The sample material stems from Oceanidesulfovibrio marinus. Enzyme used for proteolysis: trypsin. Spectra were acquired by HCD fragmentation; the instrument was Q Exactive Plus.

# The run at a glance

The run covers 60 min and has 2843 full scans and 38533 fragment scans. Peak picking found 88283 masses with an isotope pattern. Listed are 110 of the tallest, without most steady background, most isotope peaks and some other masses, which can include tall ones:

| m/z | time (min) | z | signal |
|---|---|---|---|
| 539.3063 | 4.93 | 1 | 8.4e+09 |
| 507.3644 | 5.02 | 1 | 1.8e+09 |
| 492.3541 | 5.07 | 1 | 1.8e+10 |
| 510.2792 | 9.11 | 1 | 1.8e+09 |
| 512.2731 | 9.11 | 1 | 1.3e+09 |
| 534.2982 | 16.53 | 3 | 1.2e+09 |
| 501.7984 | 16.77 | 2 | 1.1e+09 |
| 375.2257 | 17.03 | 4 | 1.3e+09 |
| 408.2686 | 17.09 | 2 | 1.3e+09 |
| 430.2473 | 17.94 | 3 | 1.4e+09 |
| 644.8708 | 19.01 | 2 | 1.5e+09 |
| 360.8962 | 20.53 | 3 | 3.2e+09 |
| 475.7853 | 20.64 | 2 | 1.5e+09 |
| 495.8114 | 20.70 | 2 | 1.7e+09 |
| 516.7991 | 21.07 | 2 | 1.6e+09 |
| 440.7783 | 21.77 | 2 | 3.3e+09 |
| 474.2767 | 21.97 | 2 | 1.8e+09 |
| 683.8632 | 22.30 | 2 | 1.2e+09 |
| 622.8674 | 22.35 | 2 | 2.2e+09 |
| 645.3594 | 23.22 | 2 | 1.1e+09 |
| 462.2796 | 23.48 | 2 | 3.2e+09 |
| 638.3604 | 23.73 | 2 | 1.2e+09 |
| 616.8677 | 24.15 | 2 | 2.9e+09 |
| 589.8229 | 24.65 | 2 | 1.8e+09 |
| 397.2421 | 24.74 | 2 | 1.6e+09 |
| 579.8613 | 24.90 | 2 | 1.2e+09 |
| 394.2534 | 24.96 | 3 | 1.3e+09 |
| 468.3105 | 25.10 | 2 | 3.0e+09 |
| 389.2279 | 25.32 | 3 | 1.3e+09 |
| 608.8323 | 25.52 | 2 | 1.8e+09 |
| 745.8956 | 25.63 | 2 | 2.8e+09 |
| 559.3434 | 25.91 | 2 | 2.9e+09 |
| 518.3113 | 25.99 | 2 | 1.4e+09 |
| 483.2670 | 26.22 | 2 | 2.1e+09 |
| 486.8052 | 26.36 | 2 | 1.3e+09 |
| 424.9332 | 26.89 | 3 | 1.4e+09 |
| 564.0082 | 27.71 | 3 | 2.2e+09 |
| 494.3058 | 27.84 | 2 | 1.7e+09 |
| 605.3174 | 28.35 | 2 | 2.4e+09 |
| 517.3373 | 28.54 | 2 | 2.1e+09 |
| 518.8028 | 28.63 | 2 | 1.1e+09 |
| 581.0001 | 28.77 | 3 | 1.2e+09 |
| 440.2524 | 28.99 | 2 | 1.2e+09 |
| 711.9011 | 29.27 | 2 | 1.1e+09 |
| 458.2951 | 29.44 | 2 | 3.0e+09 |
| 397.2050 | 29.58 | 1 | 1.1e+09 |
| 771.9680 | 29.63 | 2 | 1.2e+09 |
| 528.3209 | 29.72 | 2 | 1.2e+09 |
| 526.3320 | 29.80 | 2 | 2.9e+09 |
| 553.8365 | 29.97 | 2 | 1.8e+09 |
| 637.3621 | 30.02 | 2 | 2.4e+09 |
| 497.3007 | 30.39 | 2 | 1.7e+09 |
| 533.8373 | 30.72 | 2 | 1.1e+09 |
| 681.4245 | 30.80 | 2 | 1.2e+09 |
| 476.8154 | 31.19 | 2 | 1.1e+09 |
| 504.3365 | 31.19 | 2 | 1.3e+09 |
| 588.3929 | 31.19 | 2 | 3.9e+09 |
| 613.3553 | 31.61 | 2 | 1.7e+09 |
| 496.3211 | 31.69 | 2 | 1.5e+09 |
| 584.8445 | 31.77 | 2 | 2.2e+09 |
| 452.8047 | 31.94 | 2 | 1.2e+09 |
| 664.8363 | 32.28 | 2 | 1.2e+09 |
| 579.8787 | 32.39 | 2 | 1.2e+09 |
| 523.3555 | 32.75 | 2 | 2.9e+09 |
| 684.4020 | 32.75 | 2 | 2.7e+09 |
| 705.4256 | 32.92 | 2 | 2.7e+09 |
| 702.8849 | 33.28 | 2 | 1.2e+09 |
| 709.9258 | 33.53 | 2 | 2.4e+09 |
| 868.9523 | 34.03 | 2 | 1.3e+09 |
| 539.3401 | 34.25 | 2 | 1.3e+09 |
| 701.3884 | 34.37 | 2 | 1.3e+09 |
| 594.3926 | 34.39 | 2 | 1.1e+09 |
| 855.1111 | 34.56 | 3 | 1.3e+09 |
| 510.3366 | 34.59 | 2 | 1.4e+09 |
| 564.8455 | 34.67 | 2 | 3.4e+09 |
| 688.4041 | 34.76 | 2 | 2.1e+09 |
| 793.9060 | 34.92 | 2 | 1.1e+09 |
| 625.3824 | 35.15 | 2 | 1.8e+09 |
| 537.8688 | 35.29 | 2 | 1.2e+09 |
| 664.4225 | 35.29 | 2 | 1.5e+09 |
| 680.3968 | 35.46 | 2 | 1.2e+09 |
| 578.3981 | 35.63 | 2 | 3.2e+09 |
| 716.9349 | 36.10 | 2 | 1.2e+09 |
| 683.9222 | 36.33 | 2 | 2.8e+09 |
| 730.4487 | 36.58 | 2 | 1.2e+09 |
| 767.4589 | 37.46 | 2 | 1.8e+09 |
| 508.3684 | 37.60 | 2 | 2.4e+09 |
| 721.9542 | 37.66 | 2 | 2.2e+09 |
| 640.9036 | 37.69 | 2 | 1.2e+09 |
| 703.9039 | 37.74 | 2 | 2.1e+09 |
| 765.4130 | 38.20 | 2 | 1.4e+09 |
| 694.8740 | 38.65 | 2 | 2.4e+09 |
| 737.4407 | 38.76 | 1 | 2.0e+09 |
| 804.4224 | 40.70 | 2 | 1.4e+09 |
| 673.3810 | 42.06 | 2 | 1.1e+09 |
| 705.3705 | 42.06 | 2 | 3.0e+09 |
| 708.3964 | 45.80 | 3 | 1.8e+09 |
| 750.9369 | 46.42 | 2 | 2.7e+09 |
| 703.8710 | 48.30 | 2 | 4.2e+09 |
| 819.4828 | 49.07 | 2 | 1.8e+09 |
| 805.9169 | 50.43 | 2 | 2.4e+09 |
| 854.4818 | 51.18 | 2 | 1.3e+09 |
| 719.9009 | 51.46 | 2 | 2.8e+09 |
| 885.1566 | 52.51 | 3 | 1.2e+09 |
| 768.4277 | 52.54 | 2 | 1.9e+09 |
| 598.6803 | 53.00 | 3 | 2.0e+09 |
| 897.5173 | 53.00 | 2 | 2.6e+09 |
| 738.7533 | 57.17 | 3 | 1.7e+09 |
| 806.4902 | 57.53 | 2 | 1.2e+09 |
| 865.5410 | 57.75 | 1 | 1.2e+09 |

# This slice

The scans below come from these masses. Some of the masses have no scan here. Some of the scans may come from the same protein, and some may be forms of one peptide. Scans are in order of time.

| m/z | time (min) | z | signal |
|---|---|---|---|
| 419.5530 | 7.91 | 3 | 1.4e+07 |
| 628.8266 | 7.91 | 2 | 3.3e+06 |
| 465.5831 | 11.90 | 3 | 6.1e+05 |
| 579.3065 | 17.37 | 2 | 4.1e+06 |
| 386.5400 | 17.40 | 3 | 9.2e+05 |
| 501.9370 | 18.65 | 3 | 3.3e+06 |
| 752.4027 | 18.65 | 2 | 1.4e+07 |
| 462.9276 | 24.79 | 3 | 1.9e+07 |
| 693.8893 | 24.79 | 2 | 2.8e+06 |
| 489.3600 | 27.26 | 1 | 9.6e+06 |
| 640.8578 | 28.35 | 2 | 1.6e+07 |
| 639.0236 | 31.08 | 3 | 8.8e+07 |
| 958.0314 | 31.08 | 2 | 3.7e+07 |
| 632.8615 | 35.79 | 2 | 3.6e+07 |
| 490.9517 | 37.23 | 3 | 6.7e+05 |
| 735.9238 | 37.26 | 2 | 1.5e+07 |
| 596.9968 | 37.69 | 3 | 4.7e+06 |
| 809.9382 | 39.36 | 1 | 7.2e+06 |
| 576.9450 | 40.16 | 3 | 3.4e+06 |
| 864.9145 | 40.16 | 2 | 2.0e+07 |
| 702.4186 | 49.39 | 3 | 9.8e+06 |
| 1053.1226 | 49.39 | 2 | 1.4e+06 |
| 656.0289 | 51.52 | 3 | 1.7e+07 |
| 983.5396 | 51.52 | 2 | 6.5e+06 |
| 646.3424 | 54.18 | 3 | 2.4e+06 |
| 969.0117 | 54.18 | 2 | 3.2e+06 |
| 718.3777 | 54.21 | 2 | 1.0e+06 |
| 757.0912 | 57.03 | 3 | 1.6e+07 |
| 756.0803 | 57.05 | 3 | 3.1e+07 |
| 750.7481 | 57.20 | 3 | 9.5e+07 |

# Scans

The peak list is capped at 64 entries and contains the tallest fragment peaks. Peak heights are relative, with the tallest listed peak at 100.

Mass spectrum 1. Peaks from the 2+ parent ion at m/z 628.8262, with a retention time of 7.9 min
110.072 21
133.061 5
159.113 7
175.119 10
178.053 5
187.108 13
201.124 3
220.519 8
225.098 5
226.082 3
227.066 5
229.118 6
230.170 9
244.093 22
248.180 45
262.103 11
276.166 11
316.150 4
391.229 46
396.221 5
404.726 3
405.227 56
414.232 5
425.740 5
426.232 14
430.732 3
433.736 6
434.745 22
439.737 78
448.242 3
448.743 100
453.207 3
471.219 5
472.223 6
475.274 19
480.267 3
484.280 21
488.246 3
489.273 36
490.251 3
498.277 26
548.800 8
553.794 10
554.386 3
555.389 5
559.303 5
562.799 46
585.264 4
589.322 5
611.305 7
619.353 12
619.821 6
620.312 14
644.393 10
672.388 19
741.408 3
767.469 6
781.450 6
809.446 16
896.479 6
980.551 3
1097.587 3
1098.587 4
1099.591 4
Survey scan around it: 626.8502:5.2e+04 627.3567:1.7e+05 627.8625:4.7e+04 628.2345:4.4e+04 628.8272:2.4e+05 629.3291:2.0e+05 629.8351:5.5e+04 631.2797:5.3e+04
Interpreted peaks:
133.061	y1 +N
262.103	y2 +E
585.264	y5 +HSV
559.303	b5
672.388	b6 +L
809.446	b7 +H
405.227	b7^2
896.479	b8 +S
448.743	b8^2
498.277	b9^2 +V
562.799	b10^2 +E
244.093	y2-H2O
396.221	b7-H2O^2
439.737	b8-H2O^2
489.273	b9-H2O^2
553.794	b10-H2O^2
644.393	a6
781.450	a7
619.821	p-H2O^2
620.312	p-NH3^2
159.113	SV-CO internal
187.108	SV internal
201.124	VE-CO internal
225.098	HS internal
229.118	VE internal
316.150	SVE internal
453.207	HSVE internal
110.072	immonium H
230.170	whole tag
Potential peptides:
1) (tmt)-AGSGGLHSVEN (prob. 98%)
From: Electron transfer flavoprotein-ubiquinone oxidoreductase (E8L03_08905, A0ABX6NM05)

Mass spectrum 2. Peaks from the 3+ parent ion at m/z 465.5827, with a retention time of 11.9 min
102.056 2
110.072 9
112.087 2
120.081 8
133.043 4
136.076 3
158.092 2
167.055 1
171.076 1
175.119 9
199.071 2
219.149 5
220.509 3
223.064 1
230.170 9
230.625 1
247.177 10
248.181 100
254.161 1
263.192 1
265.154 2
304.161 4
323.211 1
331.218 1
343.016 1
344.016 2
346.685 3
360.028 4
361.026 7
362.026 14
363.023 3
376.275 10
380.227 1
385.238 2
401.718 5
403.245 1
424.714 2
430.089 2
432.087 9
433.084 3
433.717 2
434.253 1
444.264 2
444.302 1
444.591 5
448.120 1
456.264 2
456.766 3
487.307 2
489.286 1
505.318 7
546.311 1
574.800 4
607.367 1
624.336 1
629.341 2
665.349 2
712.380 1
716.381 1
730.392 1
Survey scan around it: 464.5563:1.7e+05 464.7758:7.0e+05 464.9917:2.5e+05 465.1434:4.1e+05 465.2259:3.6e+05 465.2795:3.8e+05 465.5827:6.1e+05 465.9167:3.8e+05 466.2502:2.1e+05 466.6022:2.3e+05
Interpreted peaks:
376.275	y1 +K(tmt)
505.318	y2 +E
665.349	y3 +C(cam)
574.800	y7^2
624.336	y8^2 +V
403.245	b3 +FVR
629.341	b5 +PE
730.392	b6 +T
487.307	y2-H2O
385.238	b3-H2O
712.380	b6-H2O
219.149	a2
102.056	immonium E
112.087	immonium R-NH3
120.081	immonium F
133.043	immonium C(cam)
230.170	whole tag
Potential peptides:
1) FVRPETC(cam)EK(tmt) (prob. 95%)
From: Electron transfer flavoprotein-ubiquinone oxidoreductase (E8L03_08905, A0ABX6NM05)

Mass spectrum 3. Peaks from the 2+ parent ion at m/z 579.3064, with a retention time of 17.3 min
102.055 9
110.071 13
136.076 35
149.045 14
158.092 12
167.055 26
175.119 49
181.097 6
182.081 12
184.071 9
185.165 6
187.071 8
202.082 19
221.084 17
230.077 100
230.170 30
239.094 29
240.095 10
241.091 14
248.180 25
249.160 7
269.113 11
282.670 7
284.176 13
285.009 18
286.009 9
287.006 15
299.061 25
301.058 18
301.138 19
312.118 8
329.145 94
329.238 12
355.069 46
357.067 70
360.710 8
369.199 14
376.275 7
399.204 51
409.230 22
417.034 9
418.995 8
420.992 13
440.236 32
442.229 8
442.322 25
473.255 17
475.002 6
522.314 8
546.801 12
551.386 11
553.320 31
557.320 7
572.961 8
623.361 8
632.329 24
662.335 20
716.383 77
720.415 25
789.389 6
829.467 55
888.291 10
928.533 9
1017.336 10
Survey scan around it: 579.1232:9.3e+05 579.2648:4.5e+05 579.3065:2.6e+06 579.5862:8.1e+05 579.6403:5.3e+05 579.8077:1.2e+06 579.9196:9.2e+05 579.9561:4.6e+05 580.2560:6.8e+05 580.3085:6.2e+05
Interpreted peaks:
175.119	y1 +R
369.199	y3 +GH
440.236	y4 +A
553.320	y5 +I
716.383	y6 +Y
829.467	y7 +I
928.533	y8 +V
230.077	b2 +ND
329.145	b3 +V
442.229	b4 +I
158.092	y1-NH3
312.118	b3-NH3
202.082	a2
110.071	immonium H
136.076	immonium Y
Potential peptides:
1) NDVIYIAGHR (prob. 99%)
From: GDP-L-fucose synthase (fcl, A0A6P1ZLX3)

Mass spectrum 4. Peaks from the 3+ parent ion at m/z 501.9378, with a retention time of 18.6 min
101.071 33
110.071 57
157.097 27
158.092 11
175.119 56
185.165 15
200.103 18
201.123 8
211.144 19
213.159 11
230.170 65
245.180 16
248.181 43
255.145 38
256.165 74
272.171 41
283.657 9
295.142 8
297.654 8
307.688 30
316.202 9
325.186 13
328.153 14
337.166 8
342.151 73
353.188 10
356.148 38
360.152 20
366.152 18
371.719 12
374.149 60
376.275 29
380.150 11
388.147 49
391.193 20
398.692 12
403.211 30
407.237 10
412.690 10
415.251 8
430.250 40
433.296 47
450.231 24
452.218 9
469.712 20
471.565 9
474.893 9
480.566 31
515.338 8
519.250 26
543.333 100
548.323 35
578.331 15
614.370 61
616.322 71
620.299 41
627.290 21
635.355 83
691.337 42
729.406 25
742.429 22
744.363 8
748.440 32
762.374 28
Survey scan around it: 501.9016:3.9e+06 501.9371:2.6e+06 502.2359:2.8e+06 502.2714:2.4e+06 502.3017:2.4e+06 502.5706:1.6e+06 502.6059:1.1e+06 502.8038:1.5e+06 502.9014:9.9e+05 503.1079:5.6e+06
Interpreted peaks:
175.119	y1 +R
391.193	y3 +SE
519.250	y4 +Q
620.299	y5 +T
691.337	y6 +A
762.374	y7 +A
430.250	b2 +(tmt)-EA
543.333	b3 +L
614.370	b4 +A
742.429	b5 +Q
158.092	y1-NH3
337.166	y6-H2O^2
744.363	y7-H2O
515.338	a3
256.165	ALA internal
101.071	immonium Q
230.170	whole tag
Potential peptides:
1) (tmt)-EALAQAATQSER (prob. 99%)
From: Single-stranded-DNA-specific exonuclease RecJ (recJ, A0ABX6NKZ2)

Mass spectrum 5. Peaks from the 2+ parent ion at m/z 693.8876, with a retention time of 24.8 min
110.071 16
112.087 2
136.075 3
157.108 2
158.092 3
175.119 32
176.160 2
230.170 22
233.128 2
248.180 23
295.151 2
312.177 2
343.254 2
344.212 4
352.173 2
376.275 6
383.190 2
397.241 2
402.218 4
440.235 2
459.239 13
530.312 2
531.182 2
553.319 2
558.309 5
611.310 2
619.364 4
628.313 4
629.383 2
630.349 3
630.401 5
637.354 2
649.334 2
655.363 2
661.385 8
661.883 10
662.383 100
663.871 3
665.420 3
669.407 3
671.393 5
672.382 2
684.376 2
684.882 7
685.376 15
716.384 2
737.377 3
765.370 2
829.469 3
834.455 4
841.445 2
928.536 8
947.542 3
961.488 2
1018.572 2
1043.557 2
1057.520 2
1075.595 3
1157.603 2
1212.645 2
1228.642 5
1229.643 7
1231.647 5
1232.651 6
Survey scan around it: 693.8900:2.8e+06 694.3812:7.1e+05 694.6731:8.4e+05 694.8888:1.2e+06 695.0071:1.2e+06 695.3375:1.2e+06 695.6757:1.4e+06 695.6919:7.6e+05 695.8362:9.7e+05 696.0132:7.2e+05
Against scan 3, the neutral mass is about 229.16 Da heavier. The peaks in common include scan 3's y1, y4, y5, y6, y7 and y8. Moved by the same mass: that scan's b2 to 459.239, b3 to 558.309, b4 to 671.393.
Interpreted peaks:
175.119	y1 +R
312.177	y2 +H
440.235	y4 +AG
553.319	y5 +I
716.384	y6 +Y
829.469	y7 +I
928.536	y8 +V
1043.557	y9 +D
344.212	b1 +(tmt)-N
459.239	b2 +D
558.309	b3 +V
671.393	b4 +I
834.455	b5 +Y
947.542	b6 +I
1018.572	b7 +A
1075.595	b8 +G
1212.645	b9 +H
157.108	y1-H2O
158.092	y1-NH3
295.151	y2-NH3
352.173	y3-NH3
530.312	a3
684.882	p-H2O^2
685.376	p-NH3^2
110.071	immonium H
112.087	immonium R-NH3
136.075	immonium Y
230.170	whole tag
Potential peptides:
1) (tmt)-NDVIYIAGHR (prob. 99%)
From: GDP-L-fucose synthase (fcl, A0A6P1ZLX3)

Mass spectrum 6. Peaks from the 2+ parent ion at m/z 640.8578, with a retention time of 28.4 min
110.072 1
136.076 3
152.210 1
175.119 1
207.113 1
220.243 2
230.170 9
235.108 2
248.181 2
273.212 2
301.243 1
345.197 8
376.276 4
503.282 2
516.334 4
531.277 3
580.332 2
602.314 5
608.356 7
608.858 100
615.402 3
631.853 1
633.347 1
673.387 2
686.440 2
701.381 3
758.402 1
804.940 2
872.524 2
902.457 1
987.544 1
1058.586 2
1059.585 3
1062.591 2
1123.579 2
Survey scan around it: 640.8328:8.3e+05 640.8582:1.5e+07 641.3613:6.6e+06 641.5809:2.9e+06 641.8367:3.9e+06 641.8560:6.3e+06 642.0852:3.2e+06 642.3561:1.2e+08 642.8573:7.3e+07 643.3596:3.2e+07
Interpreted peaks:
376.276	y1 +K(tmt)
580.332	y3 +GM(ox)
345.197	b1 +(tmt)-D
531.277	b2 +W
602.314	b3 +A
701.381	b4 +V
758.402	b5 +G
516.334	y3-CH4SO
615.402	y4-CH4SO
686.440	y5-CH4SO
872.524	y6-CH4SO
503.282	a2
673.387	a4
608.858	p-CH4SO^2
631.853	p-H2O^2
230.170	whole tag
Potential peptides:
1) (tmt)-DWAVGM(ox)K(tmt) (prob. 99%)
From: Electron transfer flavoprotein-ubiquinone oxidoreductase (E8L03_08905, A0ABX6NM05)

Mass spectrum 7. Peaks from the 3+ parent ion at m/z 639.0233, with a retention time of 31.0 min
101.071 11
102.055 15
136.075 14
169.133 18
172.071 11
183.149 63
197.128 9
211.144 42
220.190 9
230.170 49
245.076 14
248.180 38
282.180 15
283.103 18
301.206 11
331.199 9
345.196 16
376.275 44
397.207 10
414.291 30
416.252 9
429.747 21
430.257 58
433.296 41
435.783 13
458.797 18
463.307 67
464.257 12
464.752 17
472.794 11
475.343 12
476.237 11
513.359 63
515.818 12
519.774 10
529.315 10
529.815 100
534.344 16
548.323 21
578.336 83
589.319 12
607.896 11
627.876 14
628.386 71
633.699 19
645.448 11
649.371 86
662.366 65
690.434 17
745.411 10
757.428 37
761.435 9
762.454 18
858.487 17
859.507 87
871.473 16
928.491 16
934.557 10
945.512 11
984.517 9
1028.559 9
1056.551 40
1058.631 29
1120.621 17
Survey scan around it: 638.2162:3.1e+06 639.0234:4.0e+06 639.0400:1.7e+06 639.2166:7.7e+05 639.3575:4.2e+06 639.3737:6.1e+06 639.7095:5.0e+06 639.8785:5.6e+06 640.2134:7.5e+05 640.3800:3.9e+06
Interpreted peaks:
376.275	y1 +K(tmt)
463.307	y2 +S
578.336	y3 +D
649.371	y4 +A
762.454	y5 +L
859.507	y6 +P
430.257	y6^2
301.206	b1 +(tmt)-A
414.291	b2 +L
513.359	b3 +V
628.386	b4 +D
757.428	b5 +E
871.473	b6 +N
928.491	b7 +G
1056.551	b8 +Q
1028.559	a8
172.071	NG internal
183.149	PL-CO internal
211.144	PL internal
245.076	DE internal
282.180	PLA internal
397.207	PLAD internal
101.071	immonium Q
102.055	immonium E
230.170	whole tag
Potential peptides:
1) (tmt)-ALVDENGQPLADSK(tmt) (prob. 99%)
From: Electron transfer flavoprotein-ubiquinone oxidoreductase (E8L03_08905, A0ABX6NM05)
Another precursor seems to contribute: (tmt)-DMLGVSAK(tmt)/2 at m/z 639.88, with b2 476.237, y3 534.344, b3 589.319, y5 690.434, b5 745.411, y7 934.557

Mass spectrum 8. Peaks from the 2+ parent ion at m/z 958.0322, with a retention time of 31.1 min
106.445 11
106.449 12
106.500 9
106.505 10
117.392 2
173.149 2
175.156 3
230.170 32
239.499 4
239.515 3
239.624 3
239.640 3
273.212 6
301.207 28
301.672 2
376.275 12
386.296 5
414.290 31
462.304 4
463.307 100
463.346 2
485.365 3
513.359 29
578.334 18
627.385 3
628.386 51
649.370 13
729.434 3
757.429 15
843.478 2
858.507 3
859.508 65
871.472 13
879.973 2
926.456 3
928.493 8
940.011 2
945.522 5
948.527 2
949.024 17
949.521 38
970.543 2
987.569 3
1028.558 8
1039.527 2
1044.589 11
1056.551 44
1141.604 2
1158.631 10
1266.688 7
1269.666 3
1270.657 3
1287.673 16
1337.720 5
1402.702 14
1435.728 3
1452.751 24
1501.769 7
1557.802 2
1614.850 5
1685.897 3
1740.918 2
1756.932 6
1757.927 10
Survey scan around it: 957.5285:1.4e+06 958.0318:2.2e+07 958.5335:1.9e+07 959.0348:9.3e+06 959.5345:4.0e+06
The same neutral mass as scan 7, at another charge and at about the same time. Recurring here: that scan's b6, b7, b8, y1, y2, y3, y4 and y6.
Interpreted peaks:
376.275	y1 +K(tmt)
463.307	y2 +S
578.334	y3 +D
649.370	y4 +A
859.508	y6 +PL
987.569	y7 +Q
1044.589	y8 +G
1158.631	y9 +N
1287.673	y10 +E
1402.702	y11 +D
1501.769	y12 +V
1614.850	y13 +L
301.207	b1 +(tmt)-A
414.290	b2 +L
513.359	b3 +V
628.386	b4 +D
757.429	b5 +E
871.472	b6 +N
928.493	b7 +G
1056.551	b8 +Q
1266.688	b10 +PL
1337.720	b11 +A
1452.751	b12 +D
970.543	y7-NH3
1141.604	y9-NH3
1269.666	y10-H2O
1270.657	y10-NH3
1039.527	b8-NH3
1435.728	b12-NH3
273.212	a1
386.296	a2
485.365	a3
729.434	a5
843.478	a6
1028.558	a8
949.024	p-H2O^2
949.521	p-NH3^2
230.170	whole tag
Potential peptides:
1) (tmt)-ALVDENGQPLADSK(tmt) (prob. 99%)
From: Electron transfer flavoprotein-ubiquinone oxidoreductase (E8L03_08905, A0ABX6NM05)

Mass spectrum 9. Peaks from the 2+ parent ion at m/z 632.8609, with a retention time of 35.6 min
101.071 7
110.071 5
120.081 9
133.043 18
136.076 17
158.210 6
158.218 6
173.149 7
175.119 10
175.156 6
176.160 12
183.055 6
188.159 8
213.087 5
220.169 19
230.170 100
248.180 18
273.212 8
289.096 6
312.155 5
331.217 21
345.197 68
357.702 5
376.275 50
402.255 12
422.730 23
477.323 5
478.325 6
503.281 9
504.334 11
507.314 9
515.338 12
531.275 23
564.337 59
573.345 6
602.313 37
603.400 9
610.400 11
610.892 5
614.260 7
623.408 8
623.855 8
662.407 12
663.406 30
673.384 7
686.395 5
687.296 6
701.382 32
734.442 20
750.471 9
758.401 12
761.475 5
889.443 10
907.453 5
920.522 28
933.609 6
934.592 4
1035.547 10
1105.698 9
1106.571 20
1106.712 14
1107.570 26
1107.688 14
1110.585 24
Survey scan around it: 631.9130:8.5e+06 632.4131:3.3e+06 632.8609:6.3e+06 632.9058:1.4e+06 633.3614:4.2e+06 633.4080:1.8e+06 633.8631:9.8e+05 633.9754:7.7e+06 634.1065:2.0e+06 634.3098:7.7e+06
Relative to scan 6, the neutral mass is about 15.99 Da lighter. Recurring here: that scan's b1, b2, b3, b4, b5 and y1. Shifted by that mass: that scan's y3 to 564.337.
Interpreted peaks:
376.275	y1 +K(tmt)
507.314	y2 +M
564.337	y3 +G
663.406	y4 +V
734.442	y5 +A
920.522	y6 +W
345.197	b1 +(tmt)-D
531.275	b2 +W
602.313	b3 +A
701.382	b4 +V
758.401	b5 +G
889.443	b6 +M
503.281	a2
673.384	a4
623.855	p-H2O^2
230.170	whole tag
Potential peptides:
1) (tmt)-DWAVGMK(tmt) (prob. 99%)
From: Electron transfer flavoprotein-ubiquinone oxidoreductase (E8L03_08905, A0ABX6NM05)
Another precursor seems to contribute: (tmt)-TALFVQK(tmt)/2 at m/z 632.91, with b2 402.255, y2 504.334, b3 515.338, y3 603.400, b4 662.407, y4 750.471, b5 761.475, y6 934.592

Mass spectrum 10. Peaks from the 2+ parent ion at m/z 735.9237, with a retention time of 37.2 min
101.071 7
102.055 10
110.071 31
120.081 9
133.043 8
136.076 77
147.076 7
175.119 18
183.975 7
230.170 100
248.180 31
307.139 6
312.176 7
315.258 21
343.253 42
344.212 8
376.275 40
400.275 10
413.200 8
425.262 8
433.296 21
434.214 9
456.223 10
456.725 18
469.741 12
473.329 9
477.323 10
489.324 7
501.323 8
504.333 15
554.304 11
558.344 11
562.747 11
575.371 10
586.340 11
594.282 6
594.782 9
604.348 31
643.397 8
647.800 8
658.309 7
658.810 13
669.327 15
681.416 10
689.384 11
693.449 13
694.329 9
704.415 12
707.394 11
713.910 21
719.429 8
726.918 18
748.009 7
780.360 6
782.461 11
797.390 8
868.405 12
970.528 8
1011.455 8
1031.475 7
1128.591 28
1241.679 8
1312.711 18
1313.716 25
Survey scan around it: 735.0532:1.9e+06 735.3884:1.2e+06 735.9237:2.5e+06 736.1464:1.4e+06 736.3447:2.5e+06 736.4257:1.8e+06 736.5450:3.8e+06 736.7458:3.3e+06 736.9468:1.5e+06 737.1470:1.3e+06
Interpreted peaks:
376.275	y1 +K(tmt)
477.323	y2 +T
681.416	y4 +GF
782.461	y5 +T
970.528	y7 +GM
1128.591	y9 +GT
343.253	b1 +(tmt)-I
400.275	b2 +G
501.323	b3 +T
558.344	b4 +G
689.384	b5 +M
315.258	a1
473.329	a3
726.918	p-H2O^2
120.081	immonium F
230.170	whole tag
Potential peptides:
1) (tmt)-IGTGMTGFTK(tmt) (prob. 99%)
From: Electron transfer flavoprotein-ubiquinone oxidoreductase (E8L03_08905, A0ABX6NM05)

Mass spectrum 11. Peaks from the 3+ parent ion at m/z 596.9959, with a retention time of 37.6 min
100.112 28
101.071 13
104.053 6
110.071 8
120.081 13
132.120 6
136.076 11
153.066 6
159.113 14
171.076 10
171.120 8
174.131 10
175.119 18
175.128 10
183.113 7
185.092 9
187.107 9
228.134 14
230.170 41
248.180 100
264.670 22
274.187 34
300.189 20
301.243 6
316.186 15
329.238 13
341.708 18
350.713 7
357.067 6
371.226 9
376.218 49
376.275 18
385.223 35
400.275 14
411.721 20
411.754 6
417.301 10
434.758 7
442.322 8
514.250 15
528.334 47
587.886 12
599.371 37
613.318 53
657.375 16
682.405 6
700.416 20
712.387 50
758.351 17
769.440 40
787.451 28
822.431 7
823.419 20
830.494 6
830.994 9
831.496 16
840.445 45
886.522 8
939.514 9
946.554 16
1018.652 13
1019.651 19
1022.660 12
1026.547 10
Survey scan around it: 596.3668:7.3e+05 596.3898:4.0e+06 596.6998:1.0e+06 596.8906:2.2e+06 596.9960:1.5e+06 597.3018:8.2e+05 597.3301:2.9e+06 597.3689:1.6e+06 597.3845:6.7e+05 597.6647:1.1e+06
Interpreted peaks:
175.119	y1 +R
329.238	b1 +(tmt)-V
400.275	b2 +A
528.334	b4 +GA
599.371	b5 +A
700.416	b6 +T
886.522	b8 +VS
682.405	b6-H2O
301.243	a1
230.170	whole tag
Potential peptides:
1) (tmt)-VAGAATVSVWGTGQ(deam)PR at M+2 (prob. 70%)
2) none of these (prob. 30%)
From: GDP-L-fucose synthase (fcl, A0A6P1ZLX3), if the peptide is right

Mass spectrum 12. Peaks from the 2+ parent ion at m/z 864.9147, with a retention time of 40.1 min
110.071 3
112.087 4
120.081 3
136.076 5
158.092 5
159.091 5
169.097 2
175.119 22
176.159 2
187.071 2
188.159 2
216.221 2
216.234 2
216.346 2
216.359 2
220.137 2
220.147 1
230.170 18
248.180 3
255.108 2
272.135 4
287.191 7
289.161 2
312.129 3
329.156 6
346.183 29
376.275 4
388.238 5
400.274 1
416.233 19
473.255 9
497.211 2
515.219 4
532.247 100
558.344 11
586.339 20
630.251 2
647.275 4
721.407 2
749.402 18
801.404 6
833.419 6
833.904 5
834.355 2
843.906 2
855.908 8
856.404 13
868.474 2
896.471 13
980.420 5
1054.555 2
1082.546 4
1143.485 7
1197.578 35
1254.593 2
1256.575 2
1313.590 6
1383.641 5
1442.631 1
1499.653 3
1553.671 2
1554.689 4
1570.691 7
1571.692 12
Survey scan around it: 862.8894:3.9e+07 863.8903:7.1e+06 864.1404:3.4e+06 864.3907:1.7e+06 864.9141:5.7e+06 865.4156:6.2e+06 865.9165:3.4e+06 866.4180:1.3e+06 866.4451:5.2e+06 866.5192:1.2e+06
Interpreted peaks:
175.119	y1 +R
289.161	y2 +N
346.183	y3 +G
532.247	y5 +GE
647.275	y6 +D
980.420	y8 +FW
1143.485	y9 +Y
1256.575	y10 +I
1313.590	y11 +G
1442.631	y12 +E
287.191	b1 +(tmt)-G
416.233	b2 +E
473.255	b3 +G
586.339	b4 +I
749.402	b5 +Y
896.471	b6 +F
1082.546	b7 +W
1197.578	b8 +D
1254.593	b9 +G
1383.641	b10 +E
158.092	y1-NH3
272.135	y2-NH3
329.156	y3-NH3
515.219	y5-NH3
630.251	y6-NH3
388.238	a2
558.344	a4
721.407	a5
868.474	a6
1054.555	a7
855.908	p-H2O^2
856.404	p-NH3^2
187.071	EG internal
112.087	immonium R-NH3
120.081	immonium F
136.076	immonium Y
159.091	immonium W
230.170	whole tag
Potential peptides:
1) (tmt)-GEGIYFWDGEGNR (prob. 99%)
From: Taurine--pyruvate aminotransferase (DQK91_07535, A0A6P1ZJ40)

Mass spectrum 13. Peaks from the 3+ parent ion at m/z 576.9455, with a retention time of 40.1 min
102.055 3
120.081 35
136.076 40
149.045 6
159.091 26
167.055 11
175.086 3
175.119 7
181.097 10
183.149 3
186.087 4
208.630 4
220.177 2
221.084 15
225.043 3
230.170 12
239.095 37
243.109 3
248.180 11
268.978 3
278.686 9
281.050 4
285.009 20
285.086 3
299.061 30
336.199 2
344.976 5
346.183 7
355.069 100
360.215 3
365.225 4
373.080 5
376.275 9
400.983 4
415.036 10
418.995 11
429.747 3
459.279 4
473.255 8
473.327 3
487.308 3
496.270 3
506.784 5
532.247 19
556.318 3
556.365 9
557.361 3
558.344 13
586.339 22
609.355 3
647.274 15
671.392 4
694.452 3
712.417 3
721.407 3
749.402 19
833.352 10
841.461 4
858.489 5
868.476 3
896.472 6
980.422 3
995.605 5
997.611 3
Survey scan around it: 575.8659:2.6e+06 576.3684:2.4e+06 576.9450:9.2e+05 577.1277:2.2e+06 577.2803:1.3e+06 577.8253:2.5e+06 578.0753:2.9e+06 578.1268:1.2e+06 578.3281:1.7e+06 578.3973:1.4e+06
Same neutral mass as scan 12, at another charge and at about the same time. Shared peaks include that scan's b4, b5, b6, y1, y3, y5, y6 and y8.
Interpreted peaks:
175.119	y1 +R
346.183	y3 +GN
532.247	y5 +GE
647.274	y6 +D
833.352	y7 +W
980.422	y8 +F
473.255	b3 +(tmt)-GEG
586.339	b4 +I
749.402	b5 +Y
896.472	b6 +F
558.344	a4
721.407	a5
868.476	a6
102.055	immonium E
120.081	immonium F
136.076	immonium Y
159.091	immonium W
230.170	whole tag
Potential peptides:
1) (tmt)-GEGIYFWDGEGNR (prob. 99%)
From: Taurine--pyruvate aminotransferase (DQK91_07535, A0A6P1ZJ40)

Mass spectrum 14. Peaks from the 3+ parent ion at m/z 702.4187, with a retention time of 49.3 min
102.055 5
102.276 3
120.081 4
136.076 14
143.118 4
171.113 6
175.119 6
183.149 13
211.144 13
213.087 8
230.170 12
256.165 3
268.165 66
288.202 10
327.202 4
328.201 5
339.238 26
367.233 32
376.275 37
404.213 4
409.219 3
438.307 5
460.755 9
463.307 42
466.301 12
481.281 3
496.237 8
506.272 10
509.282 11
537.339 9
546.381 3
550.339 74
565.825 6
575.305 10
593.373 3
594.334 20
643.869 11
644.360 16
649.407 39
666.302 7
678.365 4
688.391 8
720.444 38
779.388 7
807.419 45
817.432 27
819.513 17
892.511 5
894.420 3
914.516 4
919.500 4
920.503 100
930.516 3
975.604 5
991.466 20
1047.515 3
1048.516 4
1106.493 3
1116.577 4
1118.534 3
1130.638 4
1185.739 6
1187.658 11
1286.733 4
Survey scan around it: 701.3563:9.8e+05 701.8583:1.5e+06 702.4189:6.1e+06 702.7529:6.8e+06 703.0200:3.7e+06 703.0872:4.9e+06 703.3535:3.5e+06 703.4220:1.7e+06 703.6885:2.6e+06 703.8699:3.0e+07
Interpreted peaks:
376.275	y1 +K(tmt)
463.307	y2 +S
550.339	y3 +S
649.407	y4 +V
720.444	y5 +A
819.513	y6 +V
975.604	y8 +GV
1185.739	y10 +PL
593.373	y10^2
644.360	b5
807.419	b6 +Y
920.503	b7 +I
1130.638	b9 +PL
1187.658	b10 +G
1286.733	b11 +V
892.511	a7
143.118	LG-CO internal
171.113	LG internal
183.149	IP-CO internal
211.144	IP internal
256.165	GVV internal
268.165	PLG internal
327.202	GVVA internal
367.233	PLGV internal
466.301	PLGVV internal
537.339	PLGVVA internal
136.076	immonium Y
230.170	whole tag
Potential peptides:
1) (tmt)-GVNSGYIPLGVVAVSSK(tmt) (prob. 99%)
From: Taurine--pyruvate aminotransferase (DQK91_07535, A0A6P1ZJ40)
Another precursor seems to contribute: (tmt)-VMDIEIADPDLC(cam)PAYR/3 at m/z 703.02, with y1 175.119, y3 409.219, y4 506.272, b3 575.305, y5 666.302, b4 688.391, y6 779.388, b5 817.432, b6 930.516, y8 991.466, y9 1106.493, b8 1116.577

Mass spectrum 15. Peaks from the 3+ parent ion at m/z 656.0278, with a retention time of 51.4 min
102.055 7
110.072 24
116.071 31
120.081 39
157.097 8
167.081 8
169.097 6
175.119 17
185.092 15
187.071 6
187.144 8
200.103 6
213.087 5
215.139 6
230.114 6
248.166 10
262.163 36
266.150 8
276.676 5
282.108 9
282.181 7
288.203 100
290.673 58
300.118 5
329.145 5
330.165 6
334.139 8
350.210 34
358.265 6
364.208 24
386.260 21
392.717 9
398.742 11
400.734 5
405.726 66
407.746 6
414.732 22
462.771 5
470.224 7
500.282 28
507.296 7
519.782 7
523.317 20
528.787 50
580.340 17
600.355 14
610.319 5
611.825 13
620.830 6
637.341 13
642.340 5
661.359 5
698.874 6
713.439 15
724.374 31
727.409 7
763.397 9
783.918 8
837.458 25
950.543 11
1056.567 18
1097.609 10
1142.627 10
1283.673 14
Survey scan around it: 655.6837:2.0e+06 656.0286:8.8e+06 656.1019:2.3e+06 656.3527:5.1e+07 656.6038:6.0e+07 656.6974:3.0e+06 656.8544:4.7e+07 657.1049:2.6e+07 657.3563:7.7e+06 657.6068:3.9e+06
Interpreted peaks:
116.071	y1 +P
215.139	y2 +V
600.355	b4
713.439	b5 +L
1142.627	b9
102.055	immonium E
Potential peptides:
1) (tmt)-IDAALTQAEPAIAQEVP (prob. 90%)
From: Taurine--pyruvate aminotransferase (DQK91_07535, A0A6P1ZJ40)
Another precursor seems to contribute: (tmt)-GVHGFTLDPSVGEFLLSHPDIR/4 at m/z 656.35, with y1 175.119, y2 288.203, b2 386.260, y4 500.282, b3 523.317, b4 580.340, y5 637.341, y6 724.374, b5 727.409, y7 837.458, y8 950.543, b8 1056.567, y9 1097.609, y11 1283.673

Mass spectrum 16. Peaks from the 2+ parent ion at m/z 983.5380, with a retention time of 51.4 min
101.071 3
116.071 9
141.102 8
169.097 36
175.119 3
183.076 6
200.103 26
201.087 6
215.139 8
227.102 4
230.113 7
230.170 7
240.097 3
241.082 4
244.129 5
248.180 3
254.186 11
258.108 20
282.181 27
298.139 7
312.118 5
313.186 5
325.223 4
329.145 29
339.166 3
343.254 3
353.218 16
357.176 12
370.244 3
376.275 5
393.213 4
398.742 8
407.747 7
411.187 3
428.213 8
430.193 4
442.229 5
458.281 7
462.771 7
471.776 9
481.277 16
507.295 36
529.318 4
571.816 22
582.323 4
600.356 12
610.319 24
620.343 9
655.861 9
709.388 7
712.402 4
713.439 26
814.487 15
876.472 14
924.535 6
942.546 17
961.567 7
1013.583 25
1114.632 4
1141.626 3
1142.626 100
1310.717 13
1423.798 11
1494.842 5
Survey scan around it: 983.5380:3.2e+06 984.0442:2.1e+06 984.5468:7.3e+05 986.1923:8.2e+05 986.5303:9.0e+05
The same neutral mass as scan 15, at another charge and at about the same time. Recurring here: scan 15's b4, b5, b9, y1 and y2.
Interpreted peaks:
116.071	y1 +P
215.139	y2 +V
343.254	b1 +(tmt)-I
458.281	b2 +D
529.318	b3 +A
600.356	b4 +A
713.439	b5 +L
814.487	b6 +T
942.546	b7 +Q
1013.583	b8 +A
1142.626	b9 +E
1310.717	b11 +PA
1423.798	b12 +I
1494.842	b13 +A
709.388	y7-H2O
924.535	b7-H2O
1114.632	a9
258.108	DAA internal
282.181	PAI internal
298.139	AEP internal
313.186	IAQ internal
329.145	QAE internal
339.166	QEV-H2O internal
353.218	PAIA internal
357.176	QEV internal
428.213	AQEV internal
430.193	TQAE internal
442.229	IAQE internal
481.277	PAIAQ internal
610.319	PAIAQE internal
101.071	immonium Q
230.170	whole tag
Potential peptides:
1) (tmt)-IDAALTQAEPAIAQEVP (prob. 99%)
From: Taurine--pyruvate aminotransferase (DQK91_07535, A0A6P1ZJ40)

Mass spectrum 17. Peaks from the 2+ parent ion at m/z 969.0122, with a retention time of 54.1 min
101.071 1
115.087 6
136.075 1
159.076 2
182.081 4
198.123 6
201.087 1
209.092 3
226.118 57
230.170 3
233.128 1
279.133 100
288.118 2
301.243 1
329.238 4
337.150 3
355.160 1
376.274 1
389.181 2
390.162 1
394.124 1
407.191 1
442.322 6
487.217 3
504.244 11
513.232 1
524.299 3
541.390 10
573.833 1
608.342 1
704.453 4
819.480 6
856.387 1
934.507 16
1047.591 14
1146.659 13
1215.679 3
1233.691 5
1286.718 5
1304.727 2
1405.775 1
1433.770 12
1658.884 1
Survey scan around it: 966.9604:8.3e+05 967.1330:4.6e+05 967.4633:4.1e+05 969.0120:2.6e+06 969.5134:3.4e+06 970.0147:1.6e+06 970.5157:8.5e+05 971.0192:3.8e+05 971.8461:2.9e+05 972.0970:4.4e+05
Interpreted peaks:
182.081	y1 +Y
279.133	y2 +P
407.191	y3 +Q
504.244	y4 +P
329.238	b1 +(tmt)-V
442.322	b2 +L
541.390	b3 +V
704.453	b4 +Y
819.480	b5 +D
934.507	b6 +D
1047.591	b7 +L
1146.659	b8 +V
1233.691	b9 +S
1304.727	b10 +A
1433.770	b11 +E
1658.884	b13 +PQ
389.181	y3-H2O
390.162	y3-NH3
487.217	y4-NH3
1215.679	b9-H2O
1286.718	b10-H2O
301.243	a1
1405.775	a11
159.076	SA internal
198.123	PQ-CO internal
201.087	AE internal
226.118	PQ internal
288.118	SAE internal
337.150	EPQ-H2O internal
355.160	EPQ internal
394.124	YDD internal
101.071	immonium Q
136.075	immonium Y
230.170	whole tag
Potential peptides:
1) (tmt)-VLVYDDLVSAEPQPY (prob. 99%)
From: Copper resistance system multicopper oxidase (E8L03_02415, A0ABX6NDL7)

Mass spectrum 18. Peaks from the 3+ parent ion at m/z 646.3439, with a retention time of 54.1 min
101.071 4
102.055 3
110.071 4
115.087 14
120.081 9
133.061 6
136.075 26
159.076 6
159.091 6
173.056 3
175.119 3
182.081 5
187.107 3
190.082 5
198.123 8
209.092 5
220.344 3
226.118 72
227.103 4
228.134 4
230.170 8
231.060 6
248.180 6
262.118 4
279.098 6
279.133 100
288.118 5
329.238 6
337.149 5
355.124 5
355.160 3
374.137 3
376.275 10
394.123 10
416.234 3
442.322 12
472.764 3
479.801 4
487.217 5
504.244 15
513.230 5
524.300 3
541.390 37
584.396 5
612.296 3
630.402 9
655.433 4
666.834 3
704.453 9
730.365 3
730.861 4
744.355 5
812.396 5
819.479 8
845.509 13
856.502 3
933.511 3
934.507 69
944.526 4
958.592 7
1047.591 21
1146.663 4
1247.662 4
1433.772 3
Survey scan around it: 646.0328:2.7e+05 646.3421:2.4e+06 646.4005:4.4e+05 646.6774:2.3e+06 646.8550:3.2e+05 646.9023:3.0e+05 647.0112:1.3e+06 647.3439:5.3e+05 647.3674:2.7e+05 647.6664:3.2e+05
Same neutral mass as scan 17, at another charge and at about the same time. Recurring here: scan 17's b5, b6, b7, b8, b11, y1, y2 and y4.
Interpreted peaks:
182.081	y1 +Y
279.133	y2 +P
504.244	y4 +PQ
329.238	b1 +(tmt)-V
442.322	b2 +L
541.390	b3 +V
704.453	b4 +Y
819.479	b5 +D
934.507	b6 +D
1047.591	b7 +L
1146.663	b8 +V
1433.772	b11 +SAE
487.217	y4-NH3
159.076	SA internal
187.107	VS internal
198.123	PQ-CO internal
209.092	EP-H2O internal
226.118	PQ internal
227.103	EP internal
231.060	DD internal
279.098	YD internal
288.118	SAE internal
337.149	EPQ-H2O internal
355.160	EPQ internal
394.123	YDD internal
101.071	immonium Q
102.055	immonium E
136.075	immonium Y
230.170	whole tag
Potential peptides:
1) (tmt)-VLVYDDLVSAEPQPY (prob. 99%)
From: Copper resistance system multicopper oxidase (E8L03_02415, A0ABX6NDL7)

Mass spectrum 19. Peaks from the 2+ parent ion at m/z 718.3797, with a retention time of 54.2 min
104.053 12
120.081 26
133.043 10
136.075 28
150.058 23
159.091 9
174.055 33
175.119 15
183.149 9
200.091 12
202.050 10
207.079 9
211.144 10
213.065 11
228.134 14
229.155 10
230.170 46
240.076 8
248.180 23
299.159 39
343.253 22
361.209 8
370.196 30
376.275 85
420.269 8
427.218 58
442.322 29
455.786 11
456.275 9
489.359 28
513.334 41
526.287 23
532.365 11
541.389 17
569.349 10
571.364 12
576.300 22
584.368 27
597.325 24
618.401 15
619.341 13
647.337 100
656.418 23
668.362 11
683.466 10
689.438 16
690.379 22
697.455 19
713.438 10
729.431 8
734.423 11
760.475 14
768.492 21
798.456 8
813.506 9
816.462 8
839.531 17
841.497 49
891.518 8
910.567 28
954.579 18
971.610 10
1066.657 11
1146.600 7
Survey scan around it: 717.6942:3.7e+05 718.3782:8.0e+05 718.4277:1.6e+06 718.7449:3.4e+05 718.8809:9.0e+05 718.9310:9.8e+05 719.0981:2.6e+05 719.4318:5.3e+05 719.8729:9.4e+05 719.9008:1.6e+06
Interpreted peaks: -
Potential peptides: no peptide assigned

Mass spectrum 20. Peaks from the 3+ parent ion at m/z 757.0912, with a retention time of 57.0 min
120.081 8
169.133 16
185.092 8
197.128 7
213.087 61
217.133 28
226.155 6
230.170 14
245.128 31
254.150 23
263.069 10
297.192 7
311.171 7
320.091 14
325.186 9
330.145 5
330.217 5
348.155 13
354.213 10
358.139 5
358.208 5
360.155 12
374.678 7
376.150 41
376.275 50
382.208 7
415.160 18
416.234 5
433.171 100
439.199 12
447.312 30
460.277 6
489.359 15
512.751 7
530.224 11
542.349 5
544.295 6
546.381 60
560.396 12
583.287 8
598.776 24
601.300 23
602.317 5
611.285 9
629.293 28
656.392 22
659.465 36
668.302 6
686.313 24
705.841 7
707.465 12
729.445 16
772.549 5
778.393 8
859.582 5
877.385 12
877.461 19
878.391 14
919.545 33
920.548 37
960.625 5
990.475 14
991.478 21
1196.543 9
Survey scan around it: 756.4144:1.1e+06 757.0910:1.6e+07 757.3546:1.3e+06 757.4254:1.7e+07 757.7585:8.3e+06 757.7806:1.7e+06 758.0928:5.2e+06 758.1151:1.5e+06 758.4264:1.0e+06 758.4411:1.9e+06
Interpreted peaks:
376.275	y1 +K(tmt)
447.312	y2 +A
560.396	y3 +L
707.465	y4 +F
919.545	y6 +PD
460.277	y6^2
416.234	b2 +(tmt)-DA
544.295	b3 +Q
877.385	b6 +GM(ox)E
990.475	b7 +L
120.081	immonium F
230.170	whole tag
878.391	b6 13C
920.548	y6 13C
991.478	b7 13C
Potential peptides:
1) (tmt)-DAQGM(ox)ELPFIPDFLAK(tmt) at M+3 (prob. 90%)
From: Electron transfer flavoprotein-ubiquinone oxidoreductase (E8L03_08905, A0ABX6NM05)
Another precursor seems to contribute: (tmt)-ADFNTVM(ox)DGLTSILGIK(tmt)/3 at m/z 757.09, with y2 489.359, y3 546.381, y4 659.465, y5 772.549, b5 778.393, y6 859.582, b6 877.461, y7 960.625, b9 1196.543

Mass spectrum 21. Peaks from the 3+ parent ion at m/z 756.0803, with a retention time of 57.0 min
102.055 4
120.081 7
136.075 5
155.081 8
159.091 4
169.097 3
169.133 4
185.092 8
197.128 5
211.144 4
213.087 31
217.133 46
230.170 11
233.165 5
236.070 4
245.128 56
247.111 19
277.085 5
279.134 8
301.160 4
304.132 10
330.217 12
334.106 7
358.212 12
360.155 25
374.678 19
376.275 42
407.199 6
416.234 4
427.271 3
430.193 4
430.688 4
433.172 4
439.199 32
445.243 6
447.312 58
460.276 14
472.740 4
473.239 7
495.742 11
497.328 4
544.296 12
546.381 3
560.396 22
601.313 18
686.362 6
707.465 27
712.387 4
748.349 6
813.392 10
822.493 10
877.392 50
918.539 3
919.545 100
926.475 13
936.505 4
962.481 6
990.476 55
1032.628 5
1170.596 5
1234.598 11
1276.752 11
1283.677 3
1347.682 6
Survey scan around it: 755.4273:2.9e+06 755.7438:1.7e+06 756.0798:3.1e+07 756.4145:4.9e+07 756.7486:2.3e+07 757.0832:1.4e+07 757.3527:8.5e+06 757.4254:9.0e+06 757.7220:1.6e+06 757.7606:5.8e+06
Interpreted peaks:
376.275	y1 +K(tmt)
447.312	y2 +A
560.396	y3 +L
707.465	y4 +F
822.493	y5 +D
919.545	y6 +P
460.276	y6^2
1032.628	y7 +I
1276.752	y9 +PF
416.234	b2 +(tmt)-DA
544.296	b3 +Q
601.313	b4 +G
748.349	b5 +M(ox)
877.392	b6 +E
990.476	b7 +L
1234.598	b9 +PF
1347.682	b10 +I
813.392	b6-CH4SO
926.475	b7-CH4SO
1170.596	b9-CH4SO
1283.677	b10-CH4SO
962.481	a7
185.092	PD-CO internal
211.144	LP internal
213.087	PD internal
217.133	PF-CO internal
245.128	PF internal
277.085	M(ox)E internal
334.106	GM(ox)E internal
358.212	LPF internal
360.155	PDF internal
473.239	FIPD internal
102.055	immonium E
120.081	immonium F
230.170	whole tag
Potential peptides:
1) (tmt)-DAQGM(ox)ELPFIPDFLAK(tmt) (prob. 99%)
From: Electron transfer flavoprotein-ubiquinone oxidoreductase (E8L03_08905, A0ABX6NM05)

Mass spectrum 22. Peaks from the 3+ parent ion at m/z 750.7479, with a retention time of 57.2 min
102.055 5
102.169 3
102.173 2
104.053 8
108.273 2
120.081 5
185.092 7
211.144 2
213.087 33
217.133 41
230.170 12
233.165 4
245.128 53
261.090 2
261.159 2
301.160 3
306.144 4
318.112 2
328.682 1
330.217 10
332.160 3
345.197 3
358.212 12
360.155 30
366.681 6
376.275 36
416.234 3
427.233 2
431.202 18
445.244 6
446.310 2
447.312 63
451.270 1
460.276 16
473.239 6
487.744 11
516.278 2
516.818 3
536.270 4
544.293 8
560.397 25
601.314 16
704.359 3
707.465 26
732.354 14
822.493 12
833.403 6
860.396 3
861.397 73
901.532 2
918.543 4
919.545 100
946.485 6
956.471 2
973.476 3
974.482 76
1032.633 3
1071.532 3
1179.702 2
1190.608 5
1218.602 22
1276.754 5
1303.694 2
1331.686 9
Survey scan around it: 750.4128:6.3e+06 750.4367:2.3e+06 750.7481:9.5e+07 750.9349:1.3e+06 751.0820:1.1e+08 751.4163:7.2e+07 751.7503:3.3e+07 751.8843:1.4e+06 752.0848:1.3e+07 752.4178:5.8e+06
Relative to scan 21, this peptide measures about 16.00 Da lighter. The peaks in common include that scan's y2, y3, y4, y5, y6, y6^2, y7 and y9. Moved by the same mass: that scan's b5 to 732.354, b6 to 861.397, b7 to 974.482, b9 to 1218.602, b10 to 1331.686.
Interpreted peaks:
376.275	y1 +K(tmt)
447.312	y2 +A
560.397	y3 +L
707.465	y4 +F
822.493	y5 +D
919.545	y6 +P
460.276	y6^2
1032.633	y7 +I
516.818	y7^2
1179.702	y8 +F
1276.754	y9 +P
345.197	b1 +(tmt)-D
416.234	b2 +A
544.293	b3 +Q
601.314	b4 +G
732.354	b5 +M
861.397	b6 +E
974.482	b7 +L
1071.532	b8 +P
1218.602	b9 +F
1331.686	b10 +I
901.532	y6-H2O
451.270	y6-H2O^2
956.471	b7-H2O
704.359	a5
833.403	a6
946.485	a7
1190.608	a9
1303.694	a10
185.092	PD-CO internal
211.144	LP internal
213.087	PD internal
217.133	PF-CO internal
233.165	FI-CO internal
245.128	PF internal
261.090	ME internal
261.159	FI internal
318.112	GME internal
358.212	LPF internal
360.155	PDF internal
473.239	FIPD internal
102.055	immonium E
104.053	immonium M
120.081	immonium F
230.170	whole tag
Potential peptides:
1) (tmt)-DAQGMELPFIPDFLAK(tmt) (prob. 99%)
From: Electron transfer flavoprotein-ubiquinone oxidoreductase (E8L03_08905, A0ABX6NM05)

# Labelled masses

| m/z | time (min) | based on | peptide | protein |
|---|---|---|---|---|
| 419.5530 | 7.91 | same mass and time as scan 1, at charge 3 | (tmt)-AGSGGLHSVEN | Electron transfer flavoprotein-ubiquinone oxidoreductase (A0ABX6NM05) |
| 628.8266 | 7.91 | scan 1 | (tmt)-AGSGGLHSVEN | Electron transfer flavoprotein-ubiquinone oxidoreductase (A0ABX6NM05) |
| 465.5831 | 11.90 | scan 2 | FVRPETC(cam)EK(tmt) | Electron transfer flavoprotein-ubiquinone oxidoreductase (A0ABX6NM05) |
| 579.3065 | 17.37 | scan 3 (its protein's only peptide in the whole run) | NDVIYIAGHR | fcl (rests on one peptide) |
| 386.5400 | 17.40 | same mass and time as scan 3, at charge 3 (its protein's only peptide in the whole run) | NDVIYIAGHR | fcl (rests on one peptide) |
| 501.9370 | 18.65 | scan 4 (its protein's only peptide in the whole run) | (tmt)-EALAQAATQSER | recJ (rests on one peptide) |
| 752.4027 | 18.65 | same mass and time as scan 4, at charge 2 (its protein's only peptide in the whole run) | (tmt)-EALAQAATQSER | recJ (rests on one peptide) |
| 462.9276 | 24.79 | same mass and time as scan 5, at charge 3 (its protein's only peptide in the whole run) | (tmt)-NDVIYIAGHR | fcl (rests on one peptide) |
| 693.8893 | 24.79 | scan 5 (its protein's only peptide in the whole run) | (tmt)-NDVIYIAGHR | fcl (rests on one peptide) |
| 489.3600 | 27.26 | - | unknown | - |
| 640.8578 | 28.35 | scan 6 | (tmt)-DWAVGM(ox)K(tmt) | Electron transfer flavoprotein-ubiquinone oxidoreductase (A0ABX6NM05) |
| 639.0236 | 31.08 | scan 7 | (tmt)-ALVDENGQPLADSK(tmt) | Electron transfer flavoprotein-ubiquinone oxidoreductase (A0ABX6NM05) |
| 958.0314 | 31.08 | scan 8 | (tmt)-ALVDENGQPLADSK(tmt) | Electron transfer flavoprotein-ubiquinone oxidoreductase (A0ABX6NM05) |
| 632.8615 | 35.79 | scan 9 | (tmt)-DWAVGMK(tmt) | Electron transfer flavoprotein-ubiquinone oxidoreductase (A0ABX6NM05) |
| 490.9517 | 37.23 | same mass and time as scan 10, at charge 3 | (tmt)-IGTGMTGFTK(tmt) | Electron transfer flavoprotein-ubiquinone oxidoreductase (A0ABX6NM05) |
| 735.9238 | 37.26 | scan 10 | (tmt)-IGTGMTGFTK(tmt) | Electron transfer flavoprotein-ubiquinone oxidoreductase (A0ABX6NM05) |
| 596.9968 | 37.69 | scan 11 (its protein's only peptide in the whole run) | (tmt)-VAGAATVSVWGTGQ(deam)PR at M+2 (uncertain) | fcl, if the peptide is right (rests on one peptide) |
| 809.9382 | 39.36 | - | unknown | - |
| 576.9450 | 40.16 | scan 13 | (tmt)-GEGIYFWDGEGNR | Taurine--pyruvate aminotransferase (A0A6P1ZJ40) |
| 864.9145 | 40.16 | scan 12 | (tmt)-GEGIYFWDGEGNR | Taurine--pyruvate aminotransferase (A0A6P1ZJ40) |
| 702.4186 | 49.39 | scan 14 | (tmt)-GVNSGYIPLGVVAVSSK(tmt) | Taurine--pyruvate aminotransferase (A0A6P1ZJ40) |
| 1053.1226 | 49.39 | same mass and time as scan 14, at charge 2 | (tmt)-GVNSGYIPLGVVAVSSK(tmt) | Taurine--pyruvate aminotransferase (A0A6P1ZJ40) |
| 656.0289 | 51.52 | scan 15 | (tmt)-IDAALTQAEPAIAQEVP | Taurine--pyruvate aminotransferase (A0A6P1ZJ40) |
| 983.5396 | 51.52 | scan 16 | (tmt)-IDAALTQAEPAIAQEVP | Taurine--pyruvate aminotransferase (A0A6P1ZJ40) |
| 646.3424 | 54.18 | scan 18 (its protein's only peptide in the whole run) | (tmt)-VLVYDDLVSAEPQPY | Copper resistance system multicopper oxidase (A0ABX6NDL7) (rests on one peptide) |
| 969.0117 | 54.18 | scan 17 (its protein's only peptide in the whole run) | (tmt)-VLVYDDLVSAEPQPY | Copper resistance system multicopper oxidase (A0ABX6NDL7) (rests on one peptide) |
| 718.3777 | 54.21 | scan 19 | unknown | - |
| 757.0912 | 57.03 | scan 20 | (tmt)-DAQGM(ox)ELPFIPDFLAK(tmt) at M+3 | Electron transfer flavoprotein-ubiquinone oxidoreductase (A0ABX6NM05) |
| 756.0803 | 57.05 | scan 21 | (tmt)-DAQGM(ox)ELPFIPDFLAK(tmt) | Electron transfer flavoprotein-ubiquinone oxidoreductase (A0ABX6NM05) |
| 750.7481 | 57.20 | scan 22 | (tmt)-DAQGMELPFIPDFLAK(tmt) | Electron transfer flavoprotein-ubiquinone oxidoreductase (A0ABX6NM05) |

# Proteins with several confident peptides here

- Scans 1, 2, 6, 7, 8, 9, 10, 20, 21 and 22: 6 peptides of Electron transfer flavoprotein-ubiquinone oxidoreductase (E8L03_08905, A0ABX6NM05). These scans cover residues 24-37, 122-137, 239-245, 430-439, 530-538 and 596-606 of its 606 residues.
- Scans 12, 13, 14, 15 and 16: 3 peptides of Taurine--pyruvate aminotransferase (DQK91_07535, A0A6P1ZJ40). These scans cover residues 34-46, 275-291 and 429-445 of its 445 residues.